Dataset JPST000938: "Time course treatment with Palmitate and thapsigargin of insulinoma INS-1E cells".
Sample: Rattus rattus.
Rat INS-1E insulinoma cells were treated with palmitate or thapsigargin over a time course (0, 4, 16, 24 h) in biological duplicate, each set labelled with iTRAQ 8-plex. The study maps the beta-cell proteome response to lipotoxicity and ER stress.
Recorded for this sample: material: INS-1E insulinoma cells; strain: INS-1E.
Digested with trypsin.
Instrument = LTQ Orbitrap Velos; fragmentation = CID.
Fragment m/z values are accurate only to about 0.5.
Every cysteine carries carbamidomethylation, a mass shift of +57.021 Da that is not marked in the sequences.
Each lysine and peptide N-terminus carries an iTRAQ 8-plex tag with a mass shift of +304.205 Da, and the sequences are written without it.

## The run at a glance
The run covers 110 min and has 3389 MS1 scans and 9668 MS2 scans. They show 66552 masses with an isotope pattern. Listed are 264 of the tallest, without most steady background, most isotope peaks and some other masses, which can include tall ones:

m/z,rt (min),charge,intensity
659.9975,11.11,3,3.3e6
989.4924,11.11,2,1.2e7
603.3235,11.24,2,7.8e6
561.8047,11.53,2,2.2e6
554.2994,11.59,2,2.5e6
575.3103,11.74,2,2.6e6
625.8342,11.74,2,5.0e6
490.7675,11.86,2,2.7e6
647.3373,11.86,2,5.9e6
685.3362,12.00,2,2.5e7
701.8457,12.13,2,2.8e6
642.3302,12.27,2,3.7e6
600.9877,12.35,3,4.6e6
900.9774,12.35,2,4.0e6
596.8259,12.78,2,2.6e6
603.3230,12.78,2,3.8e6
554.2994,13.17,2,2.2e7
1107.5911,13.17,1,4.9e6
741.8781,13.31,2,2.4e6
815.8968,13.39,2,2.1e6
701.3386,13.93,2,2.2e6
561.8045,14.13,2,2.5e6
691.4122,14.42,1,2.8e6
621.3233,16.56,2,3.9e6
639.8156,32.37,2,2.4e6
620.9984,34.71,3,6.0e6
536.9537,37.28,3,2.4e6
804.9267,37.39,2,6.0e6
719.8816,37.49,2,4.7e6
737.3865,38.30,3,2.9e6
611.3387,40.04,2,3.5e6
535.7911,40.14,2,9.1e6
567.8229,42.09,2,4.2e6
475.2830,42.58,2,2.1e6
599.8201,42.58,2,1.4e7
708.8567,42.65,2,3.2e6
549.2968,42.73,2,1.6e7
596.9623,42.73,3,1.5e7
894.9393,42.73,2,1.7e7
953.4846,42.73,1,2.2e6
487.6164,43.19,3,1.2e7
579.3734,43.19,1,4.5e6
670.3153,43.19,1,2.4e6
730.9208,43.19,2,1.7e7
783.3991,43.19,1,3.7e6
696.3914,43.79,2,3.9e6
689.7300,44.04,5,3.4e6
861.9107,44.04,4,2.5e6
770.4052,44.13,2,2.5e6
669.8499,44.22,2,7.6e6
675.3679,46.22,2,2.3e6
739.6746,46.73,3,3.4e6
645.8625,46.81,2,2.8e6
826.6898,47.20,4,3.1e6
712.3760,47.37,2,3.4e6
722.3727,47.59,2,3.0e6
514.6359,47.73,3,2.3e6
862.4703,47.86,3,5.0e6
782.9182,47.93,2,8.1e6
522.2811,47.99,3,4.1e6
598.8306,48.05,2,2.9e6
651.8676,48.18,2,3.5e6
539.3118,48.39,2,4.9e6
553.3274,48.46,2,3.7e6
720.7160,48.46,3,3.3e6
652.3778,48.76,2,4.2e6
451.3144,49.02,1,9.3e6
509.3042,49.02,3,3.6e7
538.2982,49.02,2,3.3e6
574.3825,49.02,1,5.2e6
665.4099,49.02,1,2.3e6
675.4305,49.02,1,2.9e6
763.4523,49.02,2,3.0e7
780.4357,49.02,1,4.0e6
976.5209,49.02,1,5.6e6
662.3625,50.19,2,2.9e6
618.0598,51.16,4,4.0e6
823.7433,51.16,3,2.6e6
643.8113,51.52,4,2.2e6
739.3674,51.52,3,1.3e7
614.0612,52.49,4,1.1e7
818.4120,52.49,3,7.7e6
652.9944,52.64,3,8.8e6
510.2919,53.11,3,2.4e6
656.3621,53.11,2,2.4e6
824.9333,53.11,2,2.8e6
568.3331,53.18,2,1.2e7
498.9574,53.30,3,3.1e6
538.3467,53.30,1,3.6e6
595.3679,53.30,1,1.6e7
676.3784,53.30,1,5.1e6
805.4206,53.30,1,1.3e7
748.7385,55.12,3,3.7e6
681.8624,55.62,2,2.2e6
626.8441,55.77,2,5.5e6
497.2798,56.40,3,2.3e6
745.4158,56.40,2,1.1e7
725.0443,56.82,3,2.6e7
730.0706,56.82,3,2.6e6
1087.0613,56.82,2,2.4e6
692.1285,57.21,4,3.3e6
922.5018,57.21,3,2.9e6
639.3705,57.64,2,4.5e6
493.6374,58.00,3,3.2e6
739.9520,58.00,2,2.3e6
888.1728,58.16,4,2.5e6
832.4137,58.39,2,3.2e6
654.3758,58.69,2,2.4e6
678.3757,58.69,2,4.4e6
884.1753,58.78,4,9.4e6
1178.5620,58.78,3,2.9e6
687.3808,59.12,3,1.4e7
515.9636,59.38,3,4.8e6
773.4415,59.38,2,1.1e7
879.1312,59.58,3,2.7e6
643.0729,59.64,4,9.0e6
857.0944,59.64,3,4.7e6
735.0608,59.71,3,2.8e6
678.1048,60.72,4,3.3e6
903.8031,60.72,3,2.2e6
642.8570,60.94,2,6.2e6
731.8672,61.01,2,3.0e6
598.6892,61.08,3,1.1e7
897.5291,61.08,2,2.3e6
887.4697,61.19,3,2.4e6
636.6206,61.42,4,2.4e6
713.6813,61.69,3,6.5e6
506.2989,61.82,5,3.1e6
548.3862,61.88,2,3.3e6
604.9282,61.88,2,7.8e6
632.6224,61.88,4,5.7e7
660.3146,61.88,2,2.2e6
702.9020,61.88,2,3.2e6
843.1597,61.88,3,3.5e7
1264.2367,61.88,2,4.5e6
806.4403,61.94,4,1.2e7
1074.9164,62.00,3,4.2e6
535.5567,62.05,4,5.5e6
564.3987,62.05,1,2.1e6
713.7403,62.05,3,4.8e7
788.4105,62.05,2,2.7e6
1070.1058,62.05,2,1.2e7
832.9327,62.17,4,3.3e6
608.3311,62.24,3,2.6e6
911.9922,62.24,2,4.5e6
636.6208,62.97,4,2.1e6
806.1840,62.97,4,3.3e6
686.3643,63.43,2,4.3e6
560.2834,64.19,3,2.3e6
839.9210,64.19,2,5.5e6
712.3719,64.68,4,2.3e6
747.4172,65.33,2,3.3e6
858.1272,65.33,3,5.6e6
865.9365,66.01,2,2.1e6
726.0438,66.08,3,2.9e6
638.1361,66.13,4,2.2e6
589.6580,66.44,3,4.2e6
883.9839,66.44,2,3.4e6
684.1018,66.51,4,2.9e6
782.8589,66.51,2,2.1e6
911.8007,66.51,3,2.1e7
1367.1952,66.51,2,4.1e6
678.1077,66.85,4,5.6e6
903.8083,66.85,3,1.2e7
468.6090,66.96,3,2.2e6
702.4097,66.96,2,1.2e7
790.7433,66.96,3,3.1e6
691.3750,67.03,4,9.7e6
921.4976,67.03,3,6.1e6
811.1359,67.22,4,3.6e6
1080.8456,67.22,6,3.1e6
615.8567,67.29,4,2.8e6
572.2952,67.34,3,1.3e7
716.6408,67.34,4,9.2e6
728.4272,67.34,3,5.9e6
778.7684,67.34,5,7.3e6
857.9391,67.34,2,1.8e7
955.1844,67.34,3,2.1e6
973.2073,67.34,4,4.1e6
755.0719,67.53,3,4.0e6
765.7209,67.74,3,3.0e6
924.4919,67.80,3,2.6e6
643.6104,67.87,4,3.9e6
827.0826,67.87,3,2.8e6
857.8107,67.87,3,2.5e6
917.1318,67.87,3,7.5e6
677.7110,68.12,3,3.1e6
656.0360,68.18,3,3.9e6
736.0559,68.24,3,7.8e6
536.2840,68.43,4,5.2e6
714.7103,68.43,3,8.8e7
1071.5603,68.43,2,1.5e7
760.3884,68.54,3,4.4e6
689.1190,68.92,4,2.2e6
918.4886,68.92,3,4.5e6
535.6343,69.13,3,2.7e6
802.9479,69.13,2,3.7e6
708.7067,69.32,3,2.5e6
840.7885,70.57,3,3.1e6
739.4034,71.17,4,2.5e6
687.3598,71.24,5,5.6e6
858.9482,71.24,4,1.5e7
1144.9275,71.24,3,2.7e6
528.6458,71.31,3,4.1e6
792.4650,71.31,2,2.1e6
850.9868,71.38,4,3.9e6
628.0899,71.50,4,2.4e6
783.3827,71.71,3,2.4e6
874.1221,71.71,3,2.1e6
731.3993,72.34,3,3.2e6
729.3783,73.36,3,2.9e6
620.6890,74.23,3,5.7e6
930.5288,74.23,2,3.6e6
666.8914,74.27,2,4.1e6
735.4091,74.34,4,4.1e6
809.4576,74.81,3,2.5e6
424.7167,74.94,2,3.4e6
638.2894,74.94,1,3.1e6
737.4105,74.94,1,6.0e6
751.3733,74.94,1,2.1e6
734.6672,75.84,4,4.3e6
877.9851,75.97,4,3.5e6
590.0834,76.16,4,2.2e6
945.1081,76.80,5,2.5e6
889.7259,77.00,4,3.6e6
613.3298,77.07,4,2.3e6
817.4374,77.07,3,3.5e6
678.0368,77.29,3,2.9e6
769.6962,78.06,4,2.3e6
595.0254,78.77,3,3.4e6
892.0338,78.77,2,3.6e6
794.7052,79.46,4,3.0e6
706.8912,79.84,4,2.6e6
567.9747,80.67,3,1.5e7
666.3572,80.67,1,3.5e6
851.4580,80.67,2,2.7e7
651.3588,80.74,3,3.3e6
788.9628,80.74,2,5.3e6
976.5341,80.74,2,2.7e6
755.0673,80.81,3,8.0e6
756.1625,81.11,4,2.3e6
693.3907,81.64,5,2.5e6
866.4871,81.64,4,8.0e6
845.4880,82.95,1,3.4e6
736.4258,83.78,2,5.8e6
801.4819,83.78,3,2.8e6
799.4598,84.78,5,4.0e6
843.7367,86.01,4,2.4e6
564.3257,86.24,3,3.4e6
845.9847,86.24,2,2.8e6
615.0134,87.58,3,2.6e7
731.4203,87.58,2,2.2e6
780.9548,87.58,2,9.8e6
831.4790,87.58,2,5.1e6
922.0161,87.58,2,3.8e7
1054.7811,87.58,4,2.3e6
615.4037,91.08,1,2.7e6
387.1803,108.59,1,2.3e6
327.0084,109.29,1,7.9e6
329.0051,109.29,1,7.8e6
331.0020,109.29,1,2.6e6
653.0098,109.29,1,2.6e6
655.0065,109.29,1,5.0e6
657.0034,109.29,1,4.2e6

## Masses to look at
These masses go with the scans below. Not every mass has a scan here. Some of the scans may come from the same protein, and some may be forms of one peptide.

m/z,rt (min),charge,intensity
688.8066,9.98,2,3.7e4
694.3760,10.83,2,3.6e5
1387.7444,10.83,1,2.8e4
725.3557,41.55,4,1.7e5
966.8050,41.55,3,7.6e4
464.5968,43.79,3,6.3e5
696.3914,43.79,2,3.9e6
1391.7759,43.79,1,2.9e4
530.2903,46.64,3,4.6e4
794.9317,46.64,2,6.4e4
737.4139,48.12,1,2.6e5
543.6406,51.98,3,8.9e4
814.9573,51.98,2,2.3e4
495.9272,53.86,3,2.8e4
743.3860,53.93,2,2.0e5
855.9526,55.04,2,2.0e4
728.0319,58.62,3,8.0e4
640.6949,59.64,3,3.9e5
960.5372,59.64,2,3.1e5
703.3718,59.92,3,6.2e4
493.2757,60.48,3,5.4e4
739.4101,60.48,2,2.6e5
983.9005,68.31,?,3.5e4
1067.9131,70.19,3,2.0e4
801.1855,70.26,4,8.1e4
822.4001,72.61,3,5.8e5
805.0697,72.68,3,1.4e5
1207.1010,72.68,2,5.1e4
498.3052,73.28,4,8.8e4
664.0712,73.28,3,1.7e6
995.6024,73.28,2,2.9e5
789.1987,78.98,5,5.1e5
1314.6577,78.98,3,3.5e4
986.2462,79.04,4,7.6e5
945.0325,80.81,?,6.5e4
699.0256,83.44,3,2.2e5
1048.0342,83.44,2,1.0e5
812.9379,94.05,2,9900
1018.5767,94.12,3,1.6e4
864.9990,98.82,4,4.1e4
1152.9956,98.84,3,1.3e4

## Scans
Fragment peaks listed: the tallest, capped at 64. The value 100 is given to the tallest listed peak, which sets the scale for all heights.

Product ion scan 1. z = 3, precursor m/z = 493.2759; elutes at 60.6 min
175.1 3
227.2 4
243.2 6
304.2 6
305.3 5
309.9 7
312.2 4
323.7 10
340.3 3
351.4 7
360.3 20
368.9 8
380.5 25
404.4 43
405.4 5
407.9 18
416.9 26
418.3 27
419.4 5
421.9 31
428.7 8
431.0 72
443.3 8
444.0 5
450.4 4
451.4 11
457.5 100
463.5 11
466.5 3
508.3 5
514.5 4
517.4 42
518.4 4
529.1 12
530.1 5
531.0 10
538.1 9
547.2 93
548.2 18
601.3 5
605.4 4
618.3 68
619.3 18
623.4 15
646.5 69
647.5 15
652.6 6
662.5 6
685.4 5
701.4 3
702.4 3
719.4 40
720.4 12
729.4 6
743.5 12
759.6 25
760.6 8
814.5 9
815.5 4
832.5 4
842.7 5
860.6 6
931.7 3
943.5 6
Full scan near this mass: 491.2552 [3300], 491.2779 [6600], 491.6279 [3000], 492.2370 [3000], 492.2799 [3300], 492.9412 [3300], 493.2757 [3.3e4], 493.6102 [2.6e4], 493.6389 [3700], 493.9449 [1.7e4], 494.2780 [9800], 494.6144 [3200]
Peak annotations: y1 +R 175.1; y2 +E 304.2; y3 +N 418.3; y4 +E 547.2; y5 +A 618.3; y5++ 309.9; y6 +T 719.4; y6++ 360.3; y7 +L 832.5; y7++ 416.9; y9++ +LE 538.1; b1 +V 404.4; b2 +L 517.4; b3 +E 646.5; b3++ 323.7; b4 +L 759.6; b4++ 380.5; b5 +T 860.6; b5++ 431.0; b6 +A 931.7; b6++ 466.5; b7++ +E 531.0; b9++ +NE 652.6; y5-NH3 601.3; y6-H2O 701.4; y6-NH3 702.4; y7-H2O 814.5; y7-H2O++ 407.9; y8-H2O 943.5; y9-H2O++ 529.1; b5-H2O++ 421.9; b6-H2O++ 457.5; b1 13C 405.4; y3 13C 419.4; b2 13C 518.4; y4 13C 548.2; y5 13C 619.3; b3 13C 647.5; y6 13C 720.4; b4 13C 760.6
Proposed sequence: VLELTAENER - 0.99

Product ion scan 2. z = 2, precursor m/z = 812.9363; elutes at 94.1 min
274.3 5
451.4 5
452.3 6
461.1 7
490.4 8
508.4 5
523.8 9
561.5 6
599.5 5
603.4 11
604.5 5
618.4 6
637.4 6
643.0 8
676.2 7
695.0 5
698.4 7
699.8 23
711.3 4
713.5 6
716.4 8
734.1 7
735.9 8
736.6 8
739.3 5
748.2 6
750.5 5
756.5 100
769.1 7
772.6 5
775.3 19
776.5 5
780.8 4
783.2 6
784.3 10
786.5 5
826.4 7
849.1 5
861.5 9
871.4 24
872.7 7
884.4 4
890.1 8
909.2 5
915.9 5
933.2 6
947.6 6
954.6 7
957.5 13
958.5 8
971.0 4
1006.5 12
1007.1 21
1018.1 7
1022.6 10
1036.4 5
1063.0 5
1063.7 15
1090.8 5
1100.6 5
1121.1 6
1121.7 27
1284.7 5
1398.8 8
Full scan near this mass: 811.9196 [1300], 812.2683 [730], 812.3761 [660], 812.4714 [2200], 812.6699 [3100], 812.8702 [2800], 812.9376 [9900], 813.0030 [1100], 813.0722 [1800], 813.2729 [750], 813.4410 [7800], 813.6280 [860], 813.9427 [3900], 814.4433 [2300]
Peak annotations: none
Proposed sequence: none found

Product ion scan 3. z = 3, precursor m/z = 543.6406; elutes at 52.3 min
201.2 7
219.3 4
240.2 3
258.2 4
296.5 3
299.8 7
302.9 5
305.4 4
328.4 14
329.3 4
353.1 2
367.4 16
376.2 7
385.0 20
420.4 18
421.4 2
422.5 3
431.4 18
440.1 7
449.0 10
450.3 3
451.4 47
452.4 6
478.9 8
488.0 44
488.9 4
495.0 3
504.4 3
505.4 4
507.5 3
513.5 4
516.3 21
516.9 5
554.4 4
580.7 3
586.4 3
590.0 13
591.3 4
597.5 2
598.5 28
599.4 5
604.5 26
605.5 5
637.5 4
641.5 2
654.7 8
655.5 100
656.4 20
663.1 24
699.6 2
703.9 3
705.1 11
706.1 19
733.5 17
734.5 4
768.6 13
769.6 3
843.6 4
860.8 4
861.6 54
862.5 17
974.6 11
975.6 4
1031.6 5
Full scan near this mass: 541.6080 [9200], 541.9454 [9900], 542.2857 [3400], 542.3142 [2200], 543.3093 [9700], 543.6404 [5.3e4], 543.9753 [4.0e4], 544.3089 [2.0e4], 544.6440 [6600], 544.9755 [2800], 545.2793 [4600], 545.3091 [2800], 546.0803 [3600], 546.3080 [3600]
Peak annotations: y1 +K 451.4; y2 +M[+15.9949] 598.5; y2++ 299.8; y3 +G 655.5; y3++ 328.4; y4 +L 768.6; y4++ 385.0; y5++ +Q 449.0; y6++ +E 513.5; b1 +D 420.4; b3 +IA 604.5; b4 +E 733.5; b4++ 367.4; b5 +Q 861.6; b5++ 431.4; b6 +L 974.6; b6++ 488.0; b7 +G 1031.6; b7++ 516.3; b8++ +M[+15.9949] 590.0; y3-H2O 637.5; b3-H2O 586.4; b5-H2O 843.6; a2 505.4; b1 13C 421.4; y1 13C 452.4; y2 13C 599.4; y3 13C 656.4; b4 13C 734.5; y4 13C 769.6; b5 13C 862.5; b6 13C 975.6
Proposed sequence: DIAEQLGM[+15.9949]K - 0.99

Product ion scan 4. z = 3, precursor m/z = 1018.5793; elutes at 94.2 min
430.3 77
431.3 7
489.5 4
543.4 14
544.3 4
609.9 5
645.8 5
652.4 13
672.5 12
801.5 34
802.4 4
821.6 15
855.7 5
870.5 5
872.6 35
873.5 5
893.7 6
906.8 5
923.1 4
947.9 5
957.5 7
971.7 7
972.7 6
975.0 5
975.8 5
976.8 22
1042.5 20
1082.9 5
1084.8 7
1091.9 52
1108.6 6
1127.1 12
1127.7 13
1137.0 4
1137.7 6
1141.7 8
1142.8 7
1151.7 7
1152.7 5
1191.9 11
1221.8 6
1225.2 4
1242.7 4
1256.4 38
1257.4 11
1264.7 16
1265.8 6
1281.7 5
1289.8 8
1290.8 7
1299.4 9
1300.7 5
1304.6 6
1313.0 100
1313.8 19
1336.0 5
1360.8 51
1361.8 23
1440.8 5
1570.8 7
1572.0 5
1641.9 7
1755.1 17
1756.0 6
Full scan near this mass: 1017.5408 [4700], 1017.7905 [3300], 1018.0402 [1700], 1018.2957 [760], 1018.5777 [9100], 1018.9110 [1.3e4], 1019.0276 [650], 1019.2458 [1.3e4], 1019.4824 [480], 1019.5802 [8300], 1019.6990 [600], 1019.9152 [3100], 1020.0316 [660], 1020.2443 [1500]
Peak annotations: y4 430.3; y5 +L 543.4; y6 +E 672.5; y7 +E 801.5; y8 +A 872.6; y9 +V 971.7; y10 +L 1084.8; y11 +G 1141.7; y12 +T 1242.7; b2 +AL 489.5; b3 +Y 652.4; b9 1289.8; b10 +A 1360.8; b12 +PL 1570.8; b13 +A 1641.9; b13++ 821.6; b14 +L 1755.1; b15++ +G 906.8; b18++ +TGL 1042.5; b19++ +V 1091.9; b20++ +A 1127.1; b21++ +E 1191.9; b22++ +E 1256.4; b23++ +L 1313.0; y13-H2O 1281.7; b17-H2O++ 976.8; y4 13C 431.3; y5 13C 544.3; y7 13C 802.4; y8 13C 873.5; y11 13C 1142.8; b9 13C 1290.8; b10 13C 1361.8; b12 13C 1572.0; b14 13C 1756.0
Proposed sequence: ALYPLLNEAAPLALGTGLVAEELPASR - 0.99

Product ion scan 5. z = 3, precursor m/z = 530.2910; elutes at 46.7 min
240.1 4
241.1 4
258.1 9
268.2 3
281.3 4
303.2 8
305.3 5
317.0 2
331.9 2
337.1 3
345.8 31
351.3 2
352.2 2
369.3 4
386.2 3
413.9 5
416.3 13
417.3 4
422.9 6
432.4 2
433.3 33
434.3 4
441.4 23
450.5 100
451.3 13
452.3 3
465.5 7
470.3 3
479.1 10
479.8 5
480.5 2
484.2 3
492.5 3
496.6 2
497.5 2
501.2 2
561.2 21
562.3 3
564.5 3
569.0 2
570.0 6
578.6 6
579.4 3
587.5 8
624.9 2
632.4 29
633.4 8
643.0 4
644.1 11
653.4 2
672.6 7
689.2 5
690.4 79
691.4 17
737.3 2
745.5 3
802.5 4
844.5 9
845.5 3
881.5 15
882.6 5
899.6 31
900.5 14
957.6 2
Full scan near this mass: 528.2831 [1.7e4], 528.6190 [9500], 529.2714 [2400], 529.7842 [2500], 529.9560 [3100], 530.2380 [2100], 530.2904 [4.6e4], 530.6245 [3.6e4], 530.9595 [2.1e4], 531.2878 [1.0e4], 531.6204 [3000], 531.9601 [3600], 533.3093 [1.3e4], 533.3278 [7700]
Peak annotations: y3 +GAR 303.2; y4 +L 416.3; y6 +TD 632.4; y7 +L 745.5; y8 +G 802.5; y9 +P 899.6; y9++ 450.5; b1 +Q 433.3; b3 +QE 690.4; b3++ 345.8; b5 +PG 844.5; b6 +L 957.6; b8++ +TD 587.5; b9++ +L 644.1; y9-H2O 881.5; y9-H2O++ 441.4; y4 13C 417.3; b1 13C 434.3; y6 13C 633.4; b3 13C 691.4; b5 13C 845.5; y9-H2O 13C 882.6; y9 13C 900.5
Proposed sequence: QQEPGLTDLGAR - 0.99

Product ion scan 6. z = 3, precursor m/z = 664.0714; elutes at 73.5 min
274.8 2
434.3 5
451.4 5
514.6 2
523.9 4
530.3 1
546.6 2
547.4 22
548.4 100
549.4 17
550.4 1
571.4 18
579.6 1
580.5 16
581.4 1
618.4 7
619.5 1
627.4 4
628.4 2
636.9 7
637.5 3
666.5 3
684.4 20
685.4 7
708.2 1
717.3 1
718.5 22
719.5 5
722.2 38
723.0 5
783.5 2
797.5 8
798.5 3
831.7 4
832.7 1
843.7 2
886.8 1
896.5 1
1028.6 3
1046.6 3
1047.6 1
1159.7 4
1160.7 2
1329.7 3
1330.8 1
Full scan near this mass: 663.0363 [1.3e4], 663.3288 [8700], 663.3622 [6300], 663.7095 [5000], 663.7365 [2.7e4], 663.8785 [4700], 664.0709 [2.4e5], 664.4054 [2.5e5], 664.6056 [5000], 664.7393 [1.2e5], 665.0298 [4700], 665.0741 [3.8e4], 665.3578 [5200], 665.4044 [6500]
Peak annotations: y1 +K 451.4; y2 +P 548.4; y2++ 274.8; y4 +GL 718.5; y5 +L 831.7; b1 +E 434.3; b2 +L 547.4; b7 1046.6; b8 +L 1159.7; b8++ 580.5; b9++ +L 636.9; b10 +G 1329.7; b11++ +L 722.2; b7-H2O 1028.6; b8-H2O++ 571.4; a3 618.4; y2 13C 549.4; y4 13C 719.5; y5 13C 832.7; b7 13C 1047.6; b10 13C 1330.8
Proposed sequence: ELVPSDTLLGLPK - 0.99

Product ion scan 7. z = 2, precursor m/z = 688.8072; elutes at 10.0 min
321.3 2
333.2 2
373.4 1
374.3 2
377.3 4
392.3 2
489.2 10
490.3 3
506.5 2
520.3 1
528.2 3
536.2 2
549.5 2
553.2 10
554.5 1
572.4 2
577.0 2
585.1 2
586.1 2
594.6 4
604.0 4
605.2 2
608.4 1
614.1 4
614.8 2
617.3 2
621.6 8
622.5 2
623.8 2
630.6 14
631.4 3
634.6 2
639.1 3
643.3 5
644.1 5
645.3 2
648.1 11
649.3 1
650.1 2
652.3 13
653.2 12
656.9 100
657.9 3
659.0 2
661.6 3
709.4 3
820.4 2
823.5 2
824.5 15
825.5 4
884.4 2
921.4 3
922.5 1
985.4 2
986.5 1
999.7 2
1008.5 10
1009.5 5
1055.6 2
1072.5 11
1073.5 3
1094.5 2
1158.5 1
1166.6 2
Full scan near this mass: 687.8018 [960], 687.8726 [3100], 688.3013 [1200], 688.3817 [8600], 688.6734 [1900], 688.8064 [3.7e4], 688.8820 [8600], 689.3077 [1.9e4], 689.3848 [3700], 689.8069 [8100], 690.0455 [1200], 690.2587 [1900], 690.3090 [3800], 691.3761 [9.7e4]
Peak annotations: y4 553.2; y8 985.4; b1 +S 392.3; b4 +TSE 709.4; b5 +D 824.5; b5 13C 825.5; y8 13C 986.5
Proposed sequence: STSEDCM[+15.9949]AR - 0.90

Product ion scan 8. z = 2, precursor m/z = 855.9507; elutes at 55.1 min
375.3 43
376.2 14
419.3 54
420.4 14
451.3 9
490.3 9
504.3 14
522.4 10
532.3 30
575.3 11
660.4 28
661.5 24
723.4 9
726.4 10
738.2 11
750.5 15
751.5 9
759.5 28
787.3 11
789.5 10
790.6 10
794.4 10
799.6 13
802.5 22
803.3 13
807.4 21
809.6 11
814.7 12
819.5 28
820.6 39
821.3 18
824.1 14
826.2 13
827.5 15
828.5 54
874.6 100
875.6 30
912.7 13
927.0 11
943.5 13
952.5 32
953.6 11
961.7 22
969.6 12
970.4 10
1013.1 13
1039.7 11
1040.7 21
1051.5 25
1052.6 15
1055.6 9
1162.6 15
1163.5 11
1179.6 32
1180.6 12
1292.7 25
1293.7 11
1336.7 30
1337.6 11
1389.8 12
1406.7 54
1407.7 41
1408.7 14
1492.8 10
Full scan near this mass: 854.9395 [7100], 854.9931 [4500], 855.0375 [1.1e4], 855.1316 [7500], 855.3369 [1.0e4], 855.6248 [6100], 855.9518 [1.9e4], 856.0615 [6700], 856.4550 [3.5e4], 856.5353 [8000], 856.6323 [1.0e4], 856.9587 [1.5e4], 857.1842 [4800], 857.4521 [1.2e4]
Peak annotations: y3 +ISR 375.3; y4 +D 490.3; y6 +PY 750.5; y8 +DS 952.5; y9 +V 1051.5; y10 +Q 1179.6; y11 +I 1292.7; b1 +N 419.3; b2 +I 532.3; b3 +Q 660.4; b4 +V 759.5; b5 +D 874.6; b6 +S 961.7; b9 +PYD 1336.7; y7-H2O 819.5; y10-NH3 1162.6; b7-H2O 1040.7; a2 504.3; y3 13C 376.2; b1 13C 420.4; y6 13C 751.5; b5 13C 875.6; y8 13C 953.6; y9 13C 1052.6; y10-NH3 13C 1163.5; y10 13C 1180.6; y11 13C 1293.7; b9 13C 1337.6
Proposed sequence: NIQVDSPYDISR - 0.99

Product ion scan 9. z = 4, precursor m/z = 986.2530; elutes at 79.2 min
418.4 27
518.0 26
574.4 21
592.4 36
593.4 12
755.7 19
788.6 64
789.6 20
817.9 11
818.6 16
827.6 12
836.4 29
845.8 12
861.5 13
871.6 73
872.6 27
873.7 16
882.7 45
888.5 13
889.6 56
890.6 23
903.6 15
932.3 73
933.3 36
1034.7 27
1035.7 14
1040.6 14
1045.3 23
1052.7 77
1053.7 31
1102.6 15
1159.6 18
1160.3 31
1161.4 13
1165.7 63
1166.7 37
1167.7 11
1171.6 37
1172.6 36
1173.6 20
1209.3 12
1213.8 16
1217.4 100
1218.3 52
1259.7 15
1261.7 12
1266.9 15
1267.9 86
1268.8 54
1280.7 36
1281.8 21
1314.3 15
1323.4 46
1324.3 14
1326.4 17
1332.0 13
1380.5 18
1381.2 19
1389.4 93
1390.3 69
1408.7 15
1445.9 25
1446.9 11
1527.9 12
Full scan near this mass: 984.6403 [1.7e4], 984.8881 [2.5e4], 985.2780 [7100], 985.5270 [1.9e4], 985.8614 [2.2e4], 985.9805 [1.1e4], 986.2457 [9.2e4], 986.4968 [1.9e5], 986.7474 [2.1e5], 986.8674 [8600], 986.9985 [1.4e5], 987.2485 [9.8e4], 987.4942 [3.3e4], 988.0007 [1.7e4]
Peak annotations: y4 903.6; y11++ 882.7; y12++ +V 932.3; y14++ +II 1045.3; y16++ +DN 1159.6; y17++ +D 1217.4; y18++ +T 1267.9; y18+++ 845.8; y19++ +Q 1332.0; y20++ +D 1389.4; y21++ +I 1445.9; b1 +L 418.4; b3 +SS 592.4; b5 +PV 788.6; b6 +T 889.6; b7 +Y 1052.7; b8 +I 1165.7; b9 +D 1280.7; b10 +Q 1408.7; b20++ 1261.7; b3-H2O 574.4; b6-H2O 871.6; b7-H2O 1034.7; y5 or b16++ 1040.6; b5 13C 789.6; b6-H2O 13C 872.6; b6 13C 890.6; b7-H2O 13C 1035.7; b7 13C 1053.7; b8 13C 1166.7; b9 13C 1281.8
Proposed sequence: LSSPVTYIDQTDDNIIVETLNHEHYECK - 0.90

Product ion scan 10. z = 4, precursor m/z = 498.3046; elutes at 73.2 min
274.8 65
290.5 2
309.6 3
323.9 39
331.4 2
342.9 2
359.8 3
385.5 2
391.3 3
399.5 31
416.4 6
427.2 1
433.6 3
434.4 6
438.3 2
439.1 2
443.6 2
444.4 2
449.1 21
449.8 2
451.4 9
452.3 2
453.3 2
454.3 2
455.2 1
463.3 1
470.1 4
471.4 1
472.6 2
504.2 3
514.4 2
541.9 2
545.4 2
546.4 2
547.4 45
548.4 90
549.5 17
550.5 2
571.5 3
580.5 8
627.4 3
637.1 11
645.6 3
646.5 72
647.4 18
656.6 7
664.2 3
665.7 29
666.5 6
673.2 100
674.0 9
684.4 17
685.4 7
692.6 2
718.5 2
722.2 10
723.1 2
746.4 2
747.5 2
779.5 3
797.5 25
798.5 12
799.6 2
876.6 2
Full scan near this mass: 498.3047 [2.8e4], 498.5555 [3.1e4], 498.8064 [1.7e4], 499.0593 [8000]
Same neutral mass as scan 6, at another charge and at about the same time. Recurring here: that scan's b2, b8++, b9++, b11++, y1, y2 and y2++.
Peak annotations: y1 +K 451.4; y2 +P 548.4; y2++ 274.8; y3++ +L 331.4; y4++ +G 359.8; y10++ 673.2; b2 +EL 547.4; b3 +V 646.5; b3++ 323.9; b8++ 580.5; b9++ +L 637.1; b10++ +G 665.7; b11++ +L 722.2; y1 13C 452.3; y2 13C 549.5; b3 13C 647.4
Proposed sequence: ELVPSDTLLGLPK - 0.99

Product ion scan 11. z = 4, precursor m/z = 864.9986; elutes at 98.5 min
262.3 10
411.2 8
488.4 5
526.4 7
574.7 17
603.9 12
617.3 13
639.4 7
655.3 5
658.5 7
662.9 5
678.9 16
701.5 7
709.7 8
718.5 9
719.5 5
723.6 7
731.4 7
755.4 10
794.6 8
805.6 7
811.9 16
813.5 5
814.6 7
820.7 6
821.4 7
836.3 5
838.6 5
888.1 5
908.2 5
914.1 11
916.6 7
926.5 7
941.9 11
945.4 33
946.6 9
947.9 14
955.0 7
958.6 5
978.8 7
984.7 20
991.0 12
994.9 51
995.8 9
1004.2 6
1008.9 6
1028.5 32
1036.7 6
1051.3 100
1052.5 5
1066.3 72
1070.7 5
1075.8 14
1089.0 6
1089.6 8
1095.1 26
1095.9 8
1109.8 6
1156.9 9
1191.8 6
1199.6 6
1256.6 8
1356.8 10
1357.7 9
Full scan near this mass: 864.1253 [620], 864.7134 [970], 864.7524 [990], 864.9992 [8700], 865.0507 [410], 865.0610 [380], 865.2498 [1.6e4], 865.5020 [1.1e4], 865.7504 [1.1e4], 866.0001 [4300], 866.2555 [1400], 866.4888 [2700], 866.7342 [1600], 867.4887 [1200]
Peak annotations: y2 +SR 262.3; y4 +IL 488.4; y6 +TE 718.5; y8 +DL 946.6; y9 +E 1075.8; y12 +PLA 1356.8; y12++ 678.9; y23+++ 947.9; b8++ 709.7; b12++ 945.4; b13++ +V 994.9; b14++ +L 1051.3; b17++ +PLA 1191.8; b18++ +E 1256.6; y6-NH3 701.5; y7-H2O 813.5; y7-NH3 814.6; y5 or b3 617.3; y6 13C 719.5; y12 13C 1357.7
Proposed sequence: LAQKVPTANLEDVLPLAEDLTEILSR - 0.90

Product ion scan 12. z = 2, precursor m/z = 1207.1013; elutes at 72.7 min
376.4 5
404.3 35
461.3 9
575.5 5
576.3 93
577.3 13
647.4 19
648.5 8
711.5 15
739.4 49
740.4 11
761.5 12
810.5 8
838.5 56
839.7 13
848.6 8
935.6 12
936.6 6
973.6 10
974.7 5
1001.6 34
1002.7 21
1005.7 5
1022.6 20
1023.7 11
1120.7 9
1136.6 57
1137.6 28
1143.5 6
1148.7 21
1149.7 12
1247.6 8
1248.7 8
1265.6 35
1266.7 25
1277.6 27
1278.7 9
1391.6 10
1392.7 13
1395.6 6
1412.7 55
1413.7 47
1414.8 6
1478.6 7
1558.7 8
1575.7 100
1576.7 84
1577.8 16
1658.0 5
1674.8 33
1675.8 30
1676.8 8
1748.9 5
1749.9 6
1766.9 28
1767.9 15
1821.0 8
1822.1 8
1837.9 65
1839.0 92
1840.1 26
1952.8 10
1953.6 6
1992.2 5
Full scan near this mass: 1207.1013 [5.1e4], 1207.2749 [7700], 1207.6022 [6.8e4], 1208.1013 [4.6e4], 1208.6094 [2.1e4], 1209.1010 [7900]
Peak annotations: y5 647.4; y6 +N 761.5; y7 +S 848.6; y8 +S 935.6; y9 +S 1022.6; y10 +N 1136.6; y11 +E 1265.6; y12 +F 1412.7; y13 +Y 1575.7; y14 +V 1674.8; y15 +Y 1837.9; b1 +V 404.3; b2 +G 461.3; b3 +D 576.3; b4 +Y 739.4; b5 +V 838.5; b6 +Y 1001.6; b7 +F 1148.7; b8 +E 1277.6; b10 +NS 1478.6; b13 +SSN 1766.9; y11-H2O 1247.6; y11-NH3 1248.7; y12-NH3 1395.6; y13-NH3 1558.7; y15-NH3 1821.0; b13-H2O 1748.9; b13-NH3 1749.9; a1 376.4; a4 711.5; a5 810.5; a6 973.6; a7 1120.7; b3 13C 577.3; y5 13C 648.5; b4 13C 740.4; b5 13C 839.7; y8 13C 936.6; b6 13C 1002.7; y9 13C 1023.7; y10 13C 1137.6; b7 13C 1149.7; y11 13C 1266.7; b8 13C 1278.7; y12 13C 1413.7; y13 13C 1576.7; y14 13C 1675.8; b13 13C 1767.9; y15-NH3 13C 1822.1
Proposed sequence: VGDYVYFENSSSNPYLVR - 0.99

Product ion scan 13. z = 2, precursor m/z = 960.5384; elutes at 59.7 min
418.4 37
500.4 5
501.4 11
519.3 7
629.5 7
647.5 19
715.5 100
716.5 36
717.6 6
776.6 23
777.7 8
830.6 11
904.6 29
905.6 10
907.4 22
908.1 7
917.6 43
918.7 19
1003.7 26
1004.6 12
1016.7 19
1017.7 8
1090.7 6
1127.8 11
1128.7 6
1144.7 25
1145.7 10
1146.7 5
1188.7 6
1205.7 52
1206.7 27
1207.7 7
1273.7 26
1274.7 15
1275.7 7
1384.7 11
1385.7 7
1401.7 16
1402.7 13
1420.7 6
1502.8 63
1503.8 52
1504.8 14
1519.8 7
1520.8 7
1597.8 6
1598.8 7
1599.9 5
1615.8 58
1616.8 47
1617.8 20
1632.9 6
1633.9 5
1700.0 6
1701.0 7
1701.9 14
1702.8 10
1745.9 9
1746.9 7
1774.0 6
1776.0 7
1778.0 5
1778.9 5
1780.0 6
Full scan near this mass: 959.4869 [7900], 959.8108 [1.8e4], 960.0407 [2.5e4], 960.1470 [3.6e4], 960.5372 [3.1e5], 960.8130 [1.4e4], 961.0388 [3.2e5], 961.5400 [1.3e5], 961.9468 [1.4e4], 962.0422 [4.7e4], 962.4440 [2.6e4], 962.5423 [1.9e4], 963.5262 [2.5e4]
Peak annotations: y4 500.4; y6 +SQ 715.5; y7 +D 830.6; y8 +S 917.6; y9 +V 1016.7; y10 +Q 1144.7; y11 +E 1273.7; y12 +Q 1401.7; y13 +T 1502.8; b1 +L 418.4; b2 +T 519.3; b3 +Q 647.5; b4 +E 776.6; b5 +Q 904.6; b6 +V 1003.7; b7 +S 1090.7; b8 +D 1205.7; b10 +SQ 1420.7; b11 +V 1519.8; b12 +L 1632.9; b13 +I 1745.9; y12-NH3 1384.7; b2-H2O 501.4; b3-H2O 629.5; b8-NH3 1188.7; y6 13C 716.5; b4 13C 777.7; b5 13C 905.6; y8 13C 918.7; b6 13C 1004.6; y9 13C 1017.7; y10 13C 1145.7; b8 13C 1206.7; y12-NH3 13C 1385.7; y13 13C 1503.8; b11 13C 1520.8; b12 13C 1633.9; b13 13C 1746.9
Proposed sequence: LTQEQVSDSQVLIR - 0.99

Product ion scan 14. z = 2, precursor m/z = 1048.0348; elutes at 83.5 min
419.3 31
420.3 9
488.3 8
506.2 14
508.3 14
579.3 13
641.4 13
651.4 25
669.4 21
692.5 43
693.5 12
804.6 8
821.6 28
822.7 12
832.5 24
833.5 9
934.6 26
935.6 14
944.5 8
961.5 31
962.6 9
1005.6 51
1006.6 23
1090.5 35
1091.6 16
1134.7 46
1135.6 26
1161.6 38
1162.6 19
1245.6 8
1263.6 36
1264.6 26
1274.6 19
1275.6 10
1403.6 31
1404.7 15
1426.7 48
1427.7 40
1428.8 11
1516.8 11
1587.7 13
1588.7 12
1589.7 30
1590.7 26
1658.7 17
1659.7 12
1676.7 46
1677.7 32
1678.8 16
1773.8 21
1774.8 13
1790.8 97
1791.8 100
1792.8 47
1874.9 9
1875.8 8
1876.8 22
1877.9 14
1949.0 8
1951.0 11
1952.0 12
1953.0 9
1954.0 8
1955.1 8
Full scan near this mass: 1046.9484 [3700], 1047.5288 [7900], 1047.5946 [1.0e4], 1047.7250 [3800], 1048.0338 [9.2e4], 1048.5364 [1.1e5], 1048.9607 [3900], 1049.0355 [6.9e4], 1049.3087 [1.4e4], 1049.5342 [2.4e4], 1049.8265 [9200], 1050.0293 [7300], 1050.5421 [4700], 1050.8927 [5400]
Peak annotations: y4 508.3; y5 +A 579.3; y6 +L 692.5; y7 +E 821.6; y8 +L 934.6; y9 +A 1005.6; y10 +E 1134.7; y11 +E 1263.6; y12 +Y 1426.7; y13 +Y 1589.7; y14 +S 1676.7; b1 +N 419.3; b2 +S 506.2; b3 +Y 669.4; b4 +Y 832.5; b5 +E 961.5; b6 +E 1090.5; b7 +A 1161.6; b8 +L 1274.6; b9 +E 1403.6; b10 +L 1516.8; b11 +A 1587.7; y11-H2O 1245.6; b2-H2O 488.3; b3-H2O 651.4; b5-NH3 944.5; a3 641.4; y6 13C 693.5; y7 13C 822.7; b4 13C 833.5; y8 13C 935.6; b5 13C 962.6; y9 13C 1006.6; b6 13C 1091.6; y10 13C 1135.6; b7 13C 1162.6; y11 13C 1264.6; b8 13C 1275.6; b9 13C 1404.7; y12 13C 1427.7; b11 13C 1588.7; y13 13C 1590.7; y14 13C 1677.7
Proposed sequence: NSYYEEALELAAYVR - 0.99

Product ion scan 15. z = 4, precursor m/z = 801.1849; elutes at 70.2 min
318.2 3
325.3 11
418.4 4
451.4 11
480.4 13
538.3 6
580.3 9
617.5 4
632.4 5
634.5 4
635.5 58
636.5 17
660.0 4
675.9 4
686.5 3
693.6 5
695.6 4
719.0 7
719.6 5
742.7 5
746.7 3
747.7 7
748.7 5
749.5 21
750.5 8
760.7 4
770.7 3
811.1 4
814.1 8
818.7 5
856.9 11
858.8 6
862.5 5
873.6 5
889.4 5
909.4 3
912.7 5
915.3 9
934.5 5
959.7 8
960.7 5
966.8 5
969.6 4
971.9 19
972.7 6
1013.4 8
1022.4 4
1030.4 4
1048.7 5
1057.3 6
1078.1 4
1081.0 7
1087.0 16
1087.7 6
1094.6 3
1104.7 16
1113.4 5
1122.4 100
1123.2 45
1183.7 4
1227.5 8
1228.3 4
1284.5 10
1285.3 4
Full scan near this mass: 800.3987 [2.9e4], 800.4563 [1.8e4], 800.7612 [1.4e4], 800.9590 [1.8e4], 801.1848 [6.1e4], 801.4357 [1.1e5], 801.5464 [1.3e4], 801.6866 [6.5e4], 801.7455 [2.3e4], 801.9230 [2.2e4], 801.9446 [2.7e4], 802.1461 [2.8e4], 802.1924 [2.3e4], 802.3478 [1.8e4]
Peak annotations: y1 +K 451.4; y2 +S 538.3; y3 +P 635.5; y4 +N 749.5; y6 +PL 959.7; y6++ 480.4; y8++ +EA 580.3; b13++ 915.3; b14++ +L 971.9; b16++ +TE 1087.0; b17++ +A 1122.4; b19++ +PL 1227.5; b20++ +N 1284.5; y3-H2O 617.5; b5-NH3 873.6; y3 13C 636.5; y4 13C 750.5; y6 13C 960.7
Proposed sequence: DQLQTFSEEHPVLLTEAPLNPSK - 0.99

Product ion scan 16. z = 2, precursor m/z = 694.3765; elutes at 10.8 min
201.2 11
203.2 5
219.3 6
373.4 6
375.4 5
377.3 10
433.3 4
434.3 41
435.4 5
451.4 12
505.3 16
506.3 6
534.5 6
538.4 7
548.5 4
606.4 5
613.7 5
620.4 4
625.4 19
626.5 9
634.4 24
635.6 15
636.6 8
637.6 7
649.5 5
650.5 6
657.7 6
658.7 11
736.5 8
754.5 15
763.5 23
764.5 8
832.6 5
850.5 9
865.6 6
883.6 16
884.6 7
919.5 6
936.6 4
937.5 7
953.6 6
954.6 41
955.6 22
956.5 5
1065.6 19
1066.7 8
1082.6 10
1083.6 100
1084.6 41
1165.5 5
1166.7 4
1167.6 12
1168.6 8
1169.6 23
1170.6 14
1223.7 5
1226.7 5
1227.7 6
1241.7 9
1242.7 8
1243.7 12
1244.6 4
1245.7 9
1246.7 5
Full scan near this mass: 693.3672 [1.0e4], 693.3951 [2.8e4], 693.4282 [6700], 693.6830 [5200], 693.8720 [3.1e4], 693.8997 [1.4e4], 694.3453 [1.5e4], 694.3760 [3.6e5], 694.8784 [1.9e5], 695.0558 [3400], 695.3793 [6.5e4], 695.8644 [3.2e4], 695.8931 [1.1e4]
Peak annotations: y1 +K 451.4; y2 +S 538.4; y3 +S 625.4; y4 +E 754.5; y5 +E 883.6; y6 +A 954.6; b1 +E 434.3; b2 +A 505.3; b3 +E 634.4; b4 +E 763.5; b5 +S 850.5; y4-H2O 736.5; y5-H2O 865.6; y6-H2O 936.6; b5-H2O 832.6; b6-H2O 919.5; a3 606.4; b1 13C 435.4; b2 13C 506.3; y3 13C 626.5; b4 13C 764.5; y5 13C 884.6; y6 13C 955.6
Proposed sequence: EAEESSK - 0.99

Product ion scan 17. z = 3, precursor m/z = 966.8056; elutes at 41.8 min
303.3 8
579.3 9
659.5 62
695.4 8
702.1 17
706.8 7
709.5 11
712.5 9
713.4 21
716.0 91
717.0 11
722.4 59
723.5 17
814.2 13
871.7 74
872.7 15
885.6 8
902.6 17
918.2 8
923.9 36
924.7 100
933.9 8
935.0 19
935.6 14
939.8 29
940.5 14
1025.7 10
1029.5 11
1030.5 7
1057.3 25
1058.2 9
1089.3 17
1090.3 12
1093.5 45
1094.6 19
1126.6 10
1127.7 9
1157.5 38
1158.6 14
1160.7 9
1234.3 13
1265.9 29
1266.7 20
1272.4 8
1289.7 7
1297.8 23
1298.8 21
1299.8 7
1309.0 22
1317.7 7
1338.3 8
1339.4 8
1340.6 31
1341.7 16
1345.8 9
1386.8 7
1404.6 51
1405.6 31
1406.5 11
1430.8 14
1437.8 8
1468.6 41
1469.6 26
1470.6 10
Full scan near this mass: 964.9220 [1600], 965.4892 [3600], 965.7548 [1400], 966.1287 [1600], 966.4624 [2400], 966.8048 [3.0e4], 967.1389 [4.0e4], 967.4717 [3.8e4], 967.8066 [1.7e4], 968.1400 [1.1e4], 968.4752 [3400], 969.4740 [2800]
Peak annotations: y2 +QR 303.3; y9 1157.5; y10 +D 1272.4; y12 +PV 1468.6; y15++ +YKI 1089.3; b4 722.4; b5 +Y 885.6; b6 +K 1317.7; b6++ 659.5; b7 +I 1430.8; b7++ 716.0; b9++ +PV 814.2; b10++ +D 871.7; b15++ 1160.7; b16++ +M[+15.9949] 1234.3; b4 13C 723.5; y9 13C 1158.6; y12 13C 1469.6
Proposed sequence: SSQDYKIPVDSM[+15.9949]TNEM[+15.9949]EQR - 0.99

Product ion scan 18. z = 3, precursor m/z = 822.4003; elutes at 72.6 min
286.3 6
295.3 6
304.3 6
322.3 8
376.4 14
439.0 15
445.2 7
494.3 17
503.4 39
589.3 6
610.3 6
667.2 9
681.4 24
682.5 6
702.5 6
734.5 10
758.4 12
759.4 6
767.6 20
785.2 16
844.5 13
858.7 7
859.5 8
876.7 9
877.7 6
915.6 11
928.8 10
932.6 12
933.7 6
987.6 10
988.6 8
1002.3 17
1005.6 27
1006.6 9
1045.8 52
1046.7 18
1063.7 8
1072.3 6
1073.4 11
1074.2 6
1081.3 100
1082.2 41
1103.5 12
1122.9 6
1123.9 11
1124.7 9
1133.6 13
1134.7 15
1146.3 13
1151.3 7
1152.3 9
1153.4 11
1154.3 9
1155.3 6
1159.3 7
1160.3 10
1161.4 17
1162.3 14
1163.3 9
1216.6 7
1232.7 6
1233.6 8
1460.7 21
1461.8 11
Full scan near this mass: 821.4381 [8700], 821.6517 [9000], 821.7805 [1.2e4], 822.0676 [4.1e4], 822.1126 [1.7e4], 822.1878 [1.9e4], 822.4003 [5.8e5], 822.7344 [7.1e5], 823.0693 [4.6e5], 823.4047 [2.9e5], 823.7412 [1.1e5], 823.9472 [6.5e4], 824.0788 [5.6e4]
Peak annotations: y2 +ER 304.3; y4 +ER 589.3; y4++ 295.3; y8 1005.6; y8++ 503.4; y10 +LD 1233.6; y11++ +V 667.2; y15++ 928.8; y16++ +F 1002.3; y17++ +S 1045.8; b1 +A 376.4; b3 +SF 610.3; b4 +A 681.4; b5 +Y 844.5; b6 +A 915.6; b7 +W[+31.9898] 1133.6; b8 +V 1232.7; b10 +LD 1460.7; b16++ 1081.3; b17++ +E 1146.3; y2-H2O 286.3; y6-NH3 758.4; y7-NH3 859.5; y8-H2O 987.6; y9-NH3 1103.5; y10-NH3 1216.6; y7++ or y11-H2O+++ 439.0; b4 13C 682.5; y6-NH3 13C 759.4; y8 13C 1006.6; b10 13C 1461.8
Proposed sequence: ASFAYAW[+31.9898]VLDETGEERER - 0.90

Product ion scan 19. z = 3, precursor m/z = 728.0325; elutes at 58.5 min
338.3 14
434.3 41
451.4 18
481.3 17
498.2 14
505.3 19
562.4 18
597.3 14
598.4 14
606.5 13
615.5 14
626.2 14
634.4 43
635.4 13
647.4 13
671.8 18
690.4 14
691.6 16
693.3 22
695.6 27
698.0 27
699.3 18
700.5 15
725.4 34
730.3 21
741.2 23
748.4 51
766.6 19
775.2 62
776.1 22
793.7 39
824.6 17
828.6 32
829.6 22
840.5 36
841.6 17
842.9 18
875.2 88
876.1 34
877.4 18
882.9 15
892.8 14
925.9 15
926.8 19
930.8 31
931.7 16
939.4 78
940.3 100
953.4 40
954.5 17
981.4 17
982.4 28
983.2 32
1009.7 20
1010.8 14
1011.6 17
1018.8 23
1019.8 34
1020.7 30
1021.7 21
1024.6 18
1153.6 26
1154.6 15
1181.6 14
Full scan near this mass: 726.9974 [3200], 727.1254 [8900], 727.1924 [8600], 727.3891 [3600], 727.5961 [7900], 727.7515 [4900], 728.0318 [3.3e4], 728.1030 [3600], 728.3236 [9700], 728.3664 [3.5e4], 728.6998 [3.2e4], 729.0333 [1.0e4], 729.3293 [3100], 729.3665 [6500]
Peak annotations: y2 +YR 338.3; y3 +C 498.2; y4 +V 597.3; y5 +Q 725.4; y6 +D 840.5; y7 +L 953.4; y9 +EV 1181.6; y12++ +NPR 775.2; y14++ +AE 875.2; b1 +E 434.3; b2 +A 505.3; b3 +E 634.4; b4 +N 748.4; b8++ 615.5; b11++ +LDQ 793.7; b12++ +V 842.9; y3-NH3 481.3; a3 or b8-H2O++ 606.5; b3 13C 635.4; y6 13C 841.6; y7 13C 954.5
Proposed sequence: EAENPREVLDQVCYR - 0.99

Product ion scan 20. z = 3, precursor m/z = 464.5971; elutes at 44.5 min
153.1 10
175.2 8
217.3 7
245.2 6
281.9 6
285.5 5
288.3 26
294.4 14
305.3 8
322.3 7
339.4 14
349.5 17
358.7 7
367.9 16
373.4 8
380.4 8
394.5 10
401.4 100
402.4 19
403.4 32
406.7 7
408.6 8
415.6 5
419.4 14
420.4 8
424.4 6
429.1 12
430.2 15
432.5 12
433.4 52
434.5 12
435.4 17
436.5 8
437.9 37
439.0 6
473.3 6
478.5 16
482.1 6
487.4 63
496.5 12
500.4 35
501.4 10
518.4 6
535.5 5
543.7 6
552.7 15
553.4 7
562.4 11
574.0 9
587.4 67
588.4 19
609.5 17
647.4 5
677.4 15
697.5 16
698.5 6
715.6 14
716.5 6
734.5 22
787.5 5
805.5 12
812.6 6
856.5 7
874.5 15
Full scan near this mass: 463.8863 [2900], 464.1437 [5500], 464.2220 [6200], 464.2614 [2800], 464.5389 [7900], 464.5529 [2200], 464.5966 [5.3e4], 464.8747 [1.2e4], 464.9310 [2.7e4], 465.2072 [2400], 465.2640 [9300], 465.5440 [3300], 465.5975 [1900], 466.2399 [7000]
Peak annotations: y1 +R 175.2; y2 +L 288.3; y3 +I 401.4; y4 +V 500.4; y5 +S 587.4; y5++ 294.4; y7 +GA 715.6; b1 +Q 433.4; b2 +E 562.4; b3 +N[+0.9840] 677.4; b3++ 339.4; b4 +G 734.5; b5 +A 805.5; b5++ 403.4; b7++ +SV 496.5; b8++ +I 552.7; b9++ +L 609.5; y7-H2O 697.5; y8-H2O 812.6; b5-H2O 787.5; b5-H2O++ 394.5; b6-H2O 874.5; b6-H2O++ 437.9; b7-H2O++ 487.4; y3 13C 402.4; b1 13C 434.5; y4 13C 501.4; y5 13C 588.4
Proposed sequence: QEN[+0.9840]GASVILR - 0.98

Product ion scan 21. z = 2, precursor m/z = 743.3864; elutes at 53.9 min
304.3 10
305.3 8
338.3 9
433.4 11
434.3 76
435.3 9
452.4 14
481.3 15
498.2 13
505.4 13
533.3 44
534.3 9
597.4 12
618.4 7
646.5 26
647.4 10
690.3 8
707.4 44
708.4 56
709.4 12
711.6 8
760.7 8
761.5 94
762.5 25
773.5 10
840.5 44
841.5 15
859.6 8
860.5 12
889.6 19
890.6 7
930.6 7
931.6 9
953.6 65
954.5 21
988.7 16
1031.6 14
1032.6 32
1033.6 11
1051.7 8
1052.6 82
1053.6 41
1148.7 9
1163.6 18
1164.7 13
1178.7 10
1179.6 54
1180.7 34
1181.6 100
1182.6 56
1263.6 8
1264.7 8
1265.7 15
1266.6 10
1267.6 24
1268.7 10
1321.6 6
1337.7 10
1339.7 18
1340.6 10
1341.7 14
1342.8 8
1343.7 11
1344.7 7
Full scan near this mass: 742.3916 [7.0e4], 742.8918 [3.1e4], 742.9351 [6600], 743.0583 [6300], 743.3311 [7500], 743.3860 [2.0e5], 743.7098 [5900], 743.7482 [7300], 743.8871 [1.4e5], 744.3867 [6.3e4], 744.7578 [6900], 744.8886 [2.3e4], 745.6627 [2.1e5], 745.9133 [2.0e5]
Compared with scan 19, this peptide measures about 696.32 Da lighter. Recurring here: that scan's b1, y2, y3, y4, y6 and y7.
Peak annotations: y2 +YR 338.3; y3 +C 498.2; y4 +V 597.4; y6 +DQ 840.5; y7 +L 953.6; y8 +V 1052.6; b1 +E 434.3; b2 +V 533.3; b3 +L 646.5; b4 +D 761.5; b5 +Q 889.6; b6 +V 988.7; b7 +C 1148.7; y3-NH3 481.3; y5-NH3 708.4; a2 505.4; a3 618.4; b1 13C 435.3; b2 13C 534.3; b3 13C 647.4; y5-NH3 13C 709.4; b4 13C 762.5; y6 13C 841.5; b5 13C 890.6; y7 13C 954.5; y8 13C 1053.6
Proposed sequence: EVLDQVCYR - 0.99

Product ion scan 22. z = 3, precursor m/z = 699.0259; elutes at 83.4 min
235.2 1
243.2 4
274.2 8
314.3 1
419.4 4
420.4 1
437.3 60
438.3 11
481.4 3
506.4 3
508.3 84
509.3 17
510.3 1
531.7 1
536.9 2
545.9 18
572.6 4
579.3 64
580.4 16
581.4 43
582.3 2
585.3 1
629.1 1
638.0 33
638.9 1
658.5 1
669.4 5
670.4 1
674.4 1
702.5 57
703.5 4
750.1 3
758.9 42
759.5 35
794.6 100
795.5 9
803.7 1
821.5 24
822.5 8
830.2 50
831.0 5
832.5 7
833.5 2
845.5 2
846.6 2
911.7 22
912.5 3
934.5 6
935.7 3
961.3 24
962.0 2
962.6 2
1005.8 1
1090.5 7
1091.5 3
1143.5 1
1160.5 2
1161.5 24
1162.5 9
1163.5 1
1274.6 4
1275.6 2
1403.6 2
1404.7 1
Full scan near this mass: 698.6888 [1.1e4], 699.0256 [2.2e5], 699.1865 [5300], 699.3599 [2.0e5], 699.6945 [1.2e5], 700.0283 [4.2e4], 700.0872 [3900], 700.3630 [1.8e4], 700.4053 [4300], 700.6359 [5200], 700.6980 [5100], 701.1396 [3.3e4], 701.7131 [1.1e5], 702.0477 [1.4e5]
Same neutral mass as scan 14, in a different charge state and at about the same time. Recurring here: scan 14's b6, b7, b8, b9, y4, y5, y7 and y8.
Peak annotations: y2 +VR 274.2; y3 +Y 437.3; y4 +A 508.3; y5 +A 579.3; y7 +EL 821.5; y8 +L 934.5; b2 +NS 506.4; b3 +Y 669.4; b4 +Y 832.5; b5++ +E 481.4; b6 +E 1090.5; b6++ 545.9; b7 +A 1161.5; b7++ 581.4; b8 +L 1274.6; b8++ 638.0; b9 +E 1403.6; b9++ 702.5; b10++ +L 758.9; b11++ +A 794.6; b12++ +A 830.2; b13++ +Y 911.7; b14++ +V 961.3; y3 13C 438.3; y4 13C 509.3; y5 13C 580.4; b3 13C 670.4; y7 13C 822.5; b4 13C 833.5; y8 13C 935.7; b6 13C 1091.5; b7 13C 1162.5; b8 13C 1275.6; b9 13C 1404.7
Proposed sequence: NSYYEEALELAAYVR - 0.99

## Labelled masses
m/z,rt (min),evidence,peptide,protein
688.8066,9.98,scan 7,STSEDCM[+15.9949]AR,Gc
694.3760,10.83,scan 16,EAEESSK,Srpra
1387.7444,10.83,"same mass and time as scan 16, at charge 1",EAEESSK,Srpra
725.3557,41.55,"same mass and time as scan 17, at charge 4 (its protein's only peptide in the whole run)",SSQDYKIPVDSM[+15.9949]TNEM[+15.9949]EQR,Ints7 (rests on one peptide)
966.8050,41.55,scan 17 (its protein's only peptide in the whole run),SSQDYKIPVDSM[+15.9949]TNEM[+15.9949]EQR,Ints7 (rests on one peptide)
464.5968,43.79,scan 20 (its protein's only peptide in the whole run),QEN[+0.9840]GASVILR,Eef1d (rests on one peptide)
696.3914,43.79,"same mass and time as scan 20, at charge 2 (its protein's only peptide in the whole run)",QEN[+0.9840]GASVILR,Eef1d (rests on one peptide)
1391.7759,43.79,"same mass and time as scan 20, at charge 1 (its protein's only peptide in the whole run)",QEN[+0.9840]GASVILR,Eef1d (rests on one peptide)
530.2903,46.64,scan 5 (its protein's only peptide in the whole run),QQEPGLTDLGAR,Nckap5l (rests on one peptide)
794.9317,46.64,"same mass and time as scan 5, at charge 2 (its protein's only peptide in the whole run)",QQEPGLTDLGAR,Nckap5l (rests on one peptide)
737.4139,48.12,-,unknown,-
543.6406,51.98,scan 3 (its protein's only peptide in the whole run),DIAEQLGM[+15.9949]K,Ndufa10 (rests on one peptide)
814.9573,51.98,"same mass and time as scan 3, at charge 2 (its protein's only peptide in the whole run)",DIAEQLGM[+15.9949]K,Ndufa10 (rests on one peptide)
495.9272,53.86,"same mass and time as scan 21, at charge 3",EVLDQVCYR,Sf3a1
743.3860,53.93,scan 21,EVLDQVCYR,Sf3a1
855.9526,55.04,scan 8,NIQVDSPYDISR,Rpn1
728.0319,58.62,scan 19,EAENPREVLDQVCYR,Sf3a1
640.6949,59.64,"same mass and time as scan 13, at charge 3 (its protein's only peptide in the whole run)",LTQEQVSDSQVLIR,Emc3 (rests on one peptide)
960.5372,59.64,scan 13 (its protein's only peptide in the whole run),LTQEQVSDSQVLIR,Emc3 (rests on one peptide)
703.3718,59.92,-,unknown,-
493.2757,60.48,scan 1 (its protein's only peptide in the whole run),VLELTAENER,Cebpb (rests on one peptide)
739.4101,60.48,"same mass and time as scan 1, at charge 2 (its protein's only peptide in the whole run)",VLELTAENER,Cebpb (rests on one peptide)
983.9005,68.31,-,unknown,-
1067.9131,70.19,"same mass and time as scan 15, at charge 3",DQLQTFSEEHPVLLTEAPLNPSK,Actr1b
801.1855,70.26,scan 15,DQLQTFSEEHPVLLTEAPLNPSK,Actr1b
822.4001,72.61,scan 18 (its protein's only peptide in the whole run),ASFAYAW[+31.9898]VLDETGEERER,Hbs1l (rests on one peptide)
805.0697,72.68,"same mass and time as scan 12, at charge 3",VGDYVYFENSSSNPYLVR,Mta2
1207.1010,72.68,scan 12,VGDYVYFENSSSNPYLVR,Mta2
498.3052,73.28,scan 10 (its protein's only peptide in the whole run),ELVPSDTLLGLPK,Arhgef1 (rests on one peptide)
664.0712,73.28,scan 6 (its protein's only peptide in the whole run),ELVPSDTLLGLPK,Arhgef1 (rests on one peptide)
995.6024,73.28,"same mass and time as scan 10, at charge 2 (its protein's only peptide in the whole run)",ELVPSDTLLGLPK,Arhgef1 (rests on one peptide)
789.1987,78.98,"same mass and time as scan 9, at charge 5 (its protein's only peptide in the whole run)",LSSPVTYIDQTDDNIIVETLNHEHYECK,Maoa (rests on one peptide)
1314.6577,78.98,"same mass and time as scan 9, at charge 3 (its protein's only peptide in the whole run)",LSSPVTYIDQTDDNIIVETLNHEHYECK,Maoa (rests on one peptide)
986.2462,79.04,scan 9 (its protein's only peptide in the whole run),LSSPVTYIDQTDDNIIVETLNHEHYECK,Maoa (rests on one peptide)
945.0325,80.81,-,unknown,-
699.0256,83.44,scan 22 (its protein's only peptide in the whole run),NSYYEEALELAAYVR,Cog8 (rests on one peptide)
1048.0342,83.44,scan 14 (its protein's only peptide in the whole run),NSYYEEALELAAYVR,Cog8 (rests on one peptide)
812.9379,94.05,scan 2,unknown,-
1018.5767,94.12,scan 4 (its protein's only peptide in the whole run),ALYPLLNEAAPLALGTGLVAEELPASR,Cdc42bpg (rests on one peptide)
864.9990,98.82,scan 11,LAQKVPTANLEDVLPLAEDLTEILSR,Gc
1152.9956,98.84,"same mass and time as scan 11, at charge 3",LAQKVPTANLEDVLPLAEDLTEILSR,Gc

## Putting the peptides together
- Scans 7 and 11: 2 peptides of Vitamin D-binding protein (Gc, P04276, Rattus norvegicus). These scans cover residues 239-264 and 268-276 of its 476 residues.
- Scans 19 and 21: 2 peptides of Splicing factor 3A subunit 1 (Sf3a1, D3ZQM0, Rattus norvegicus). These scans cover residues 232-246 of its 791 residues.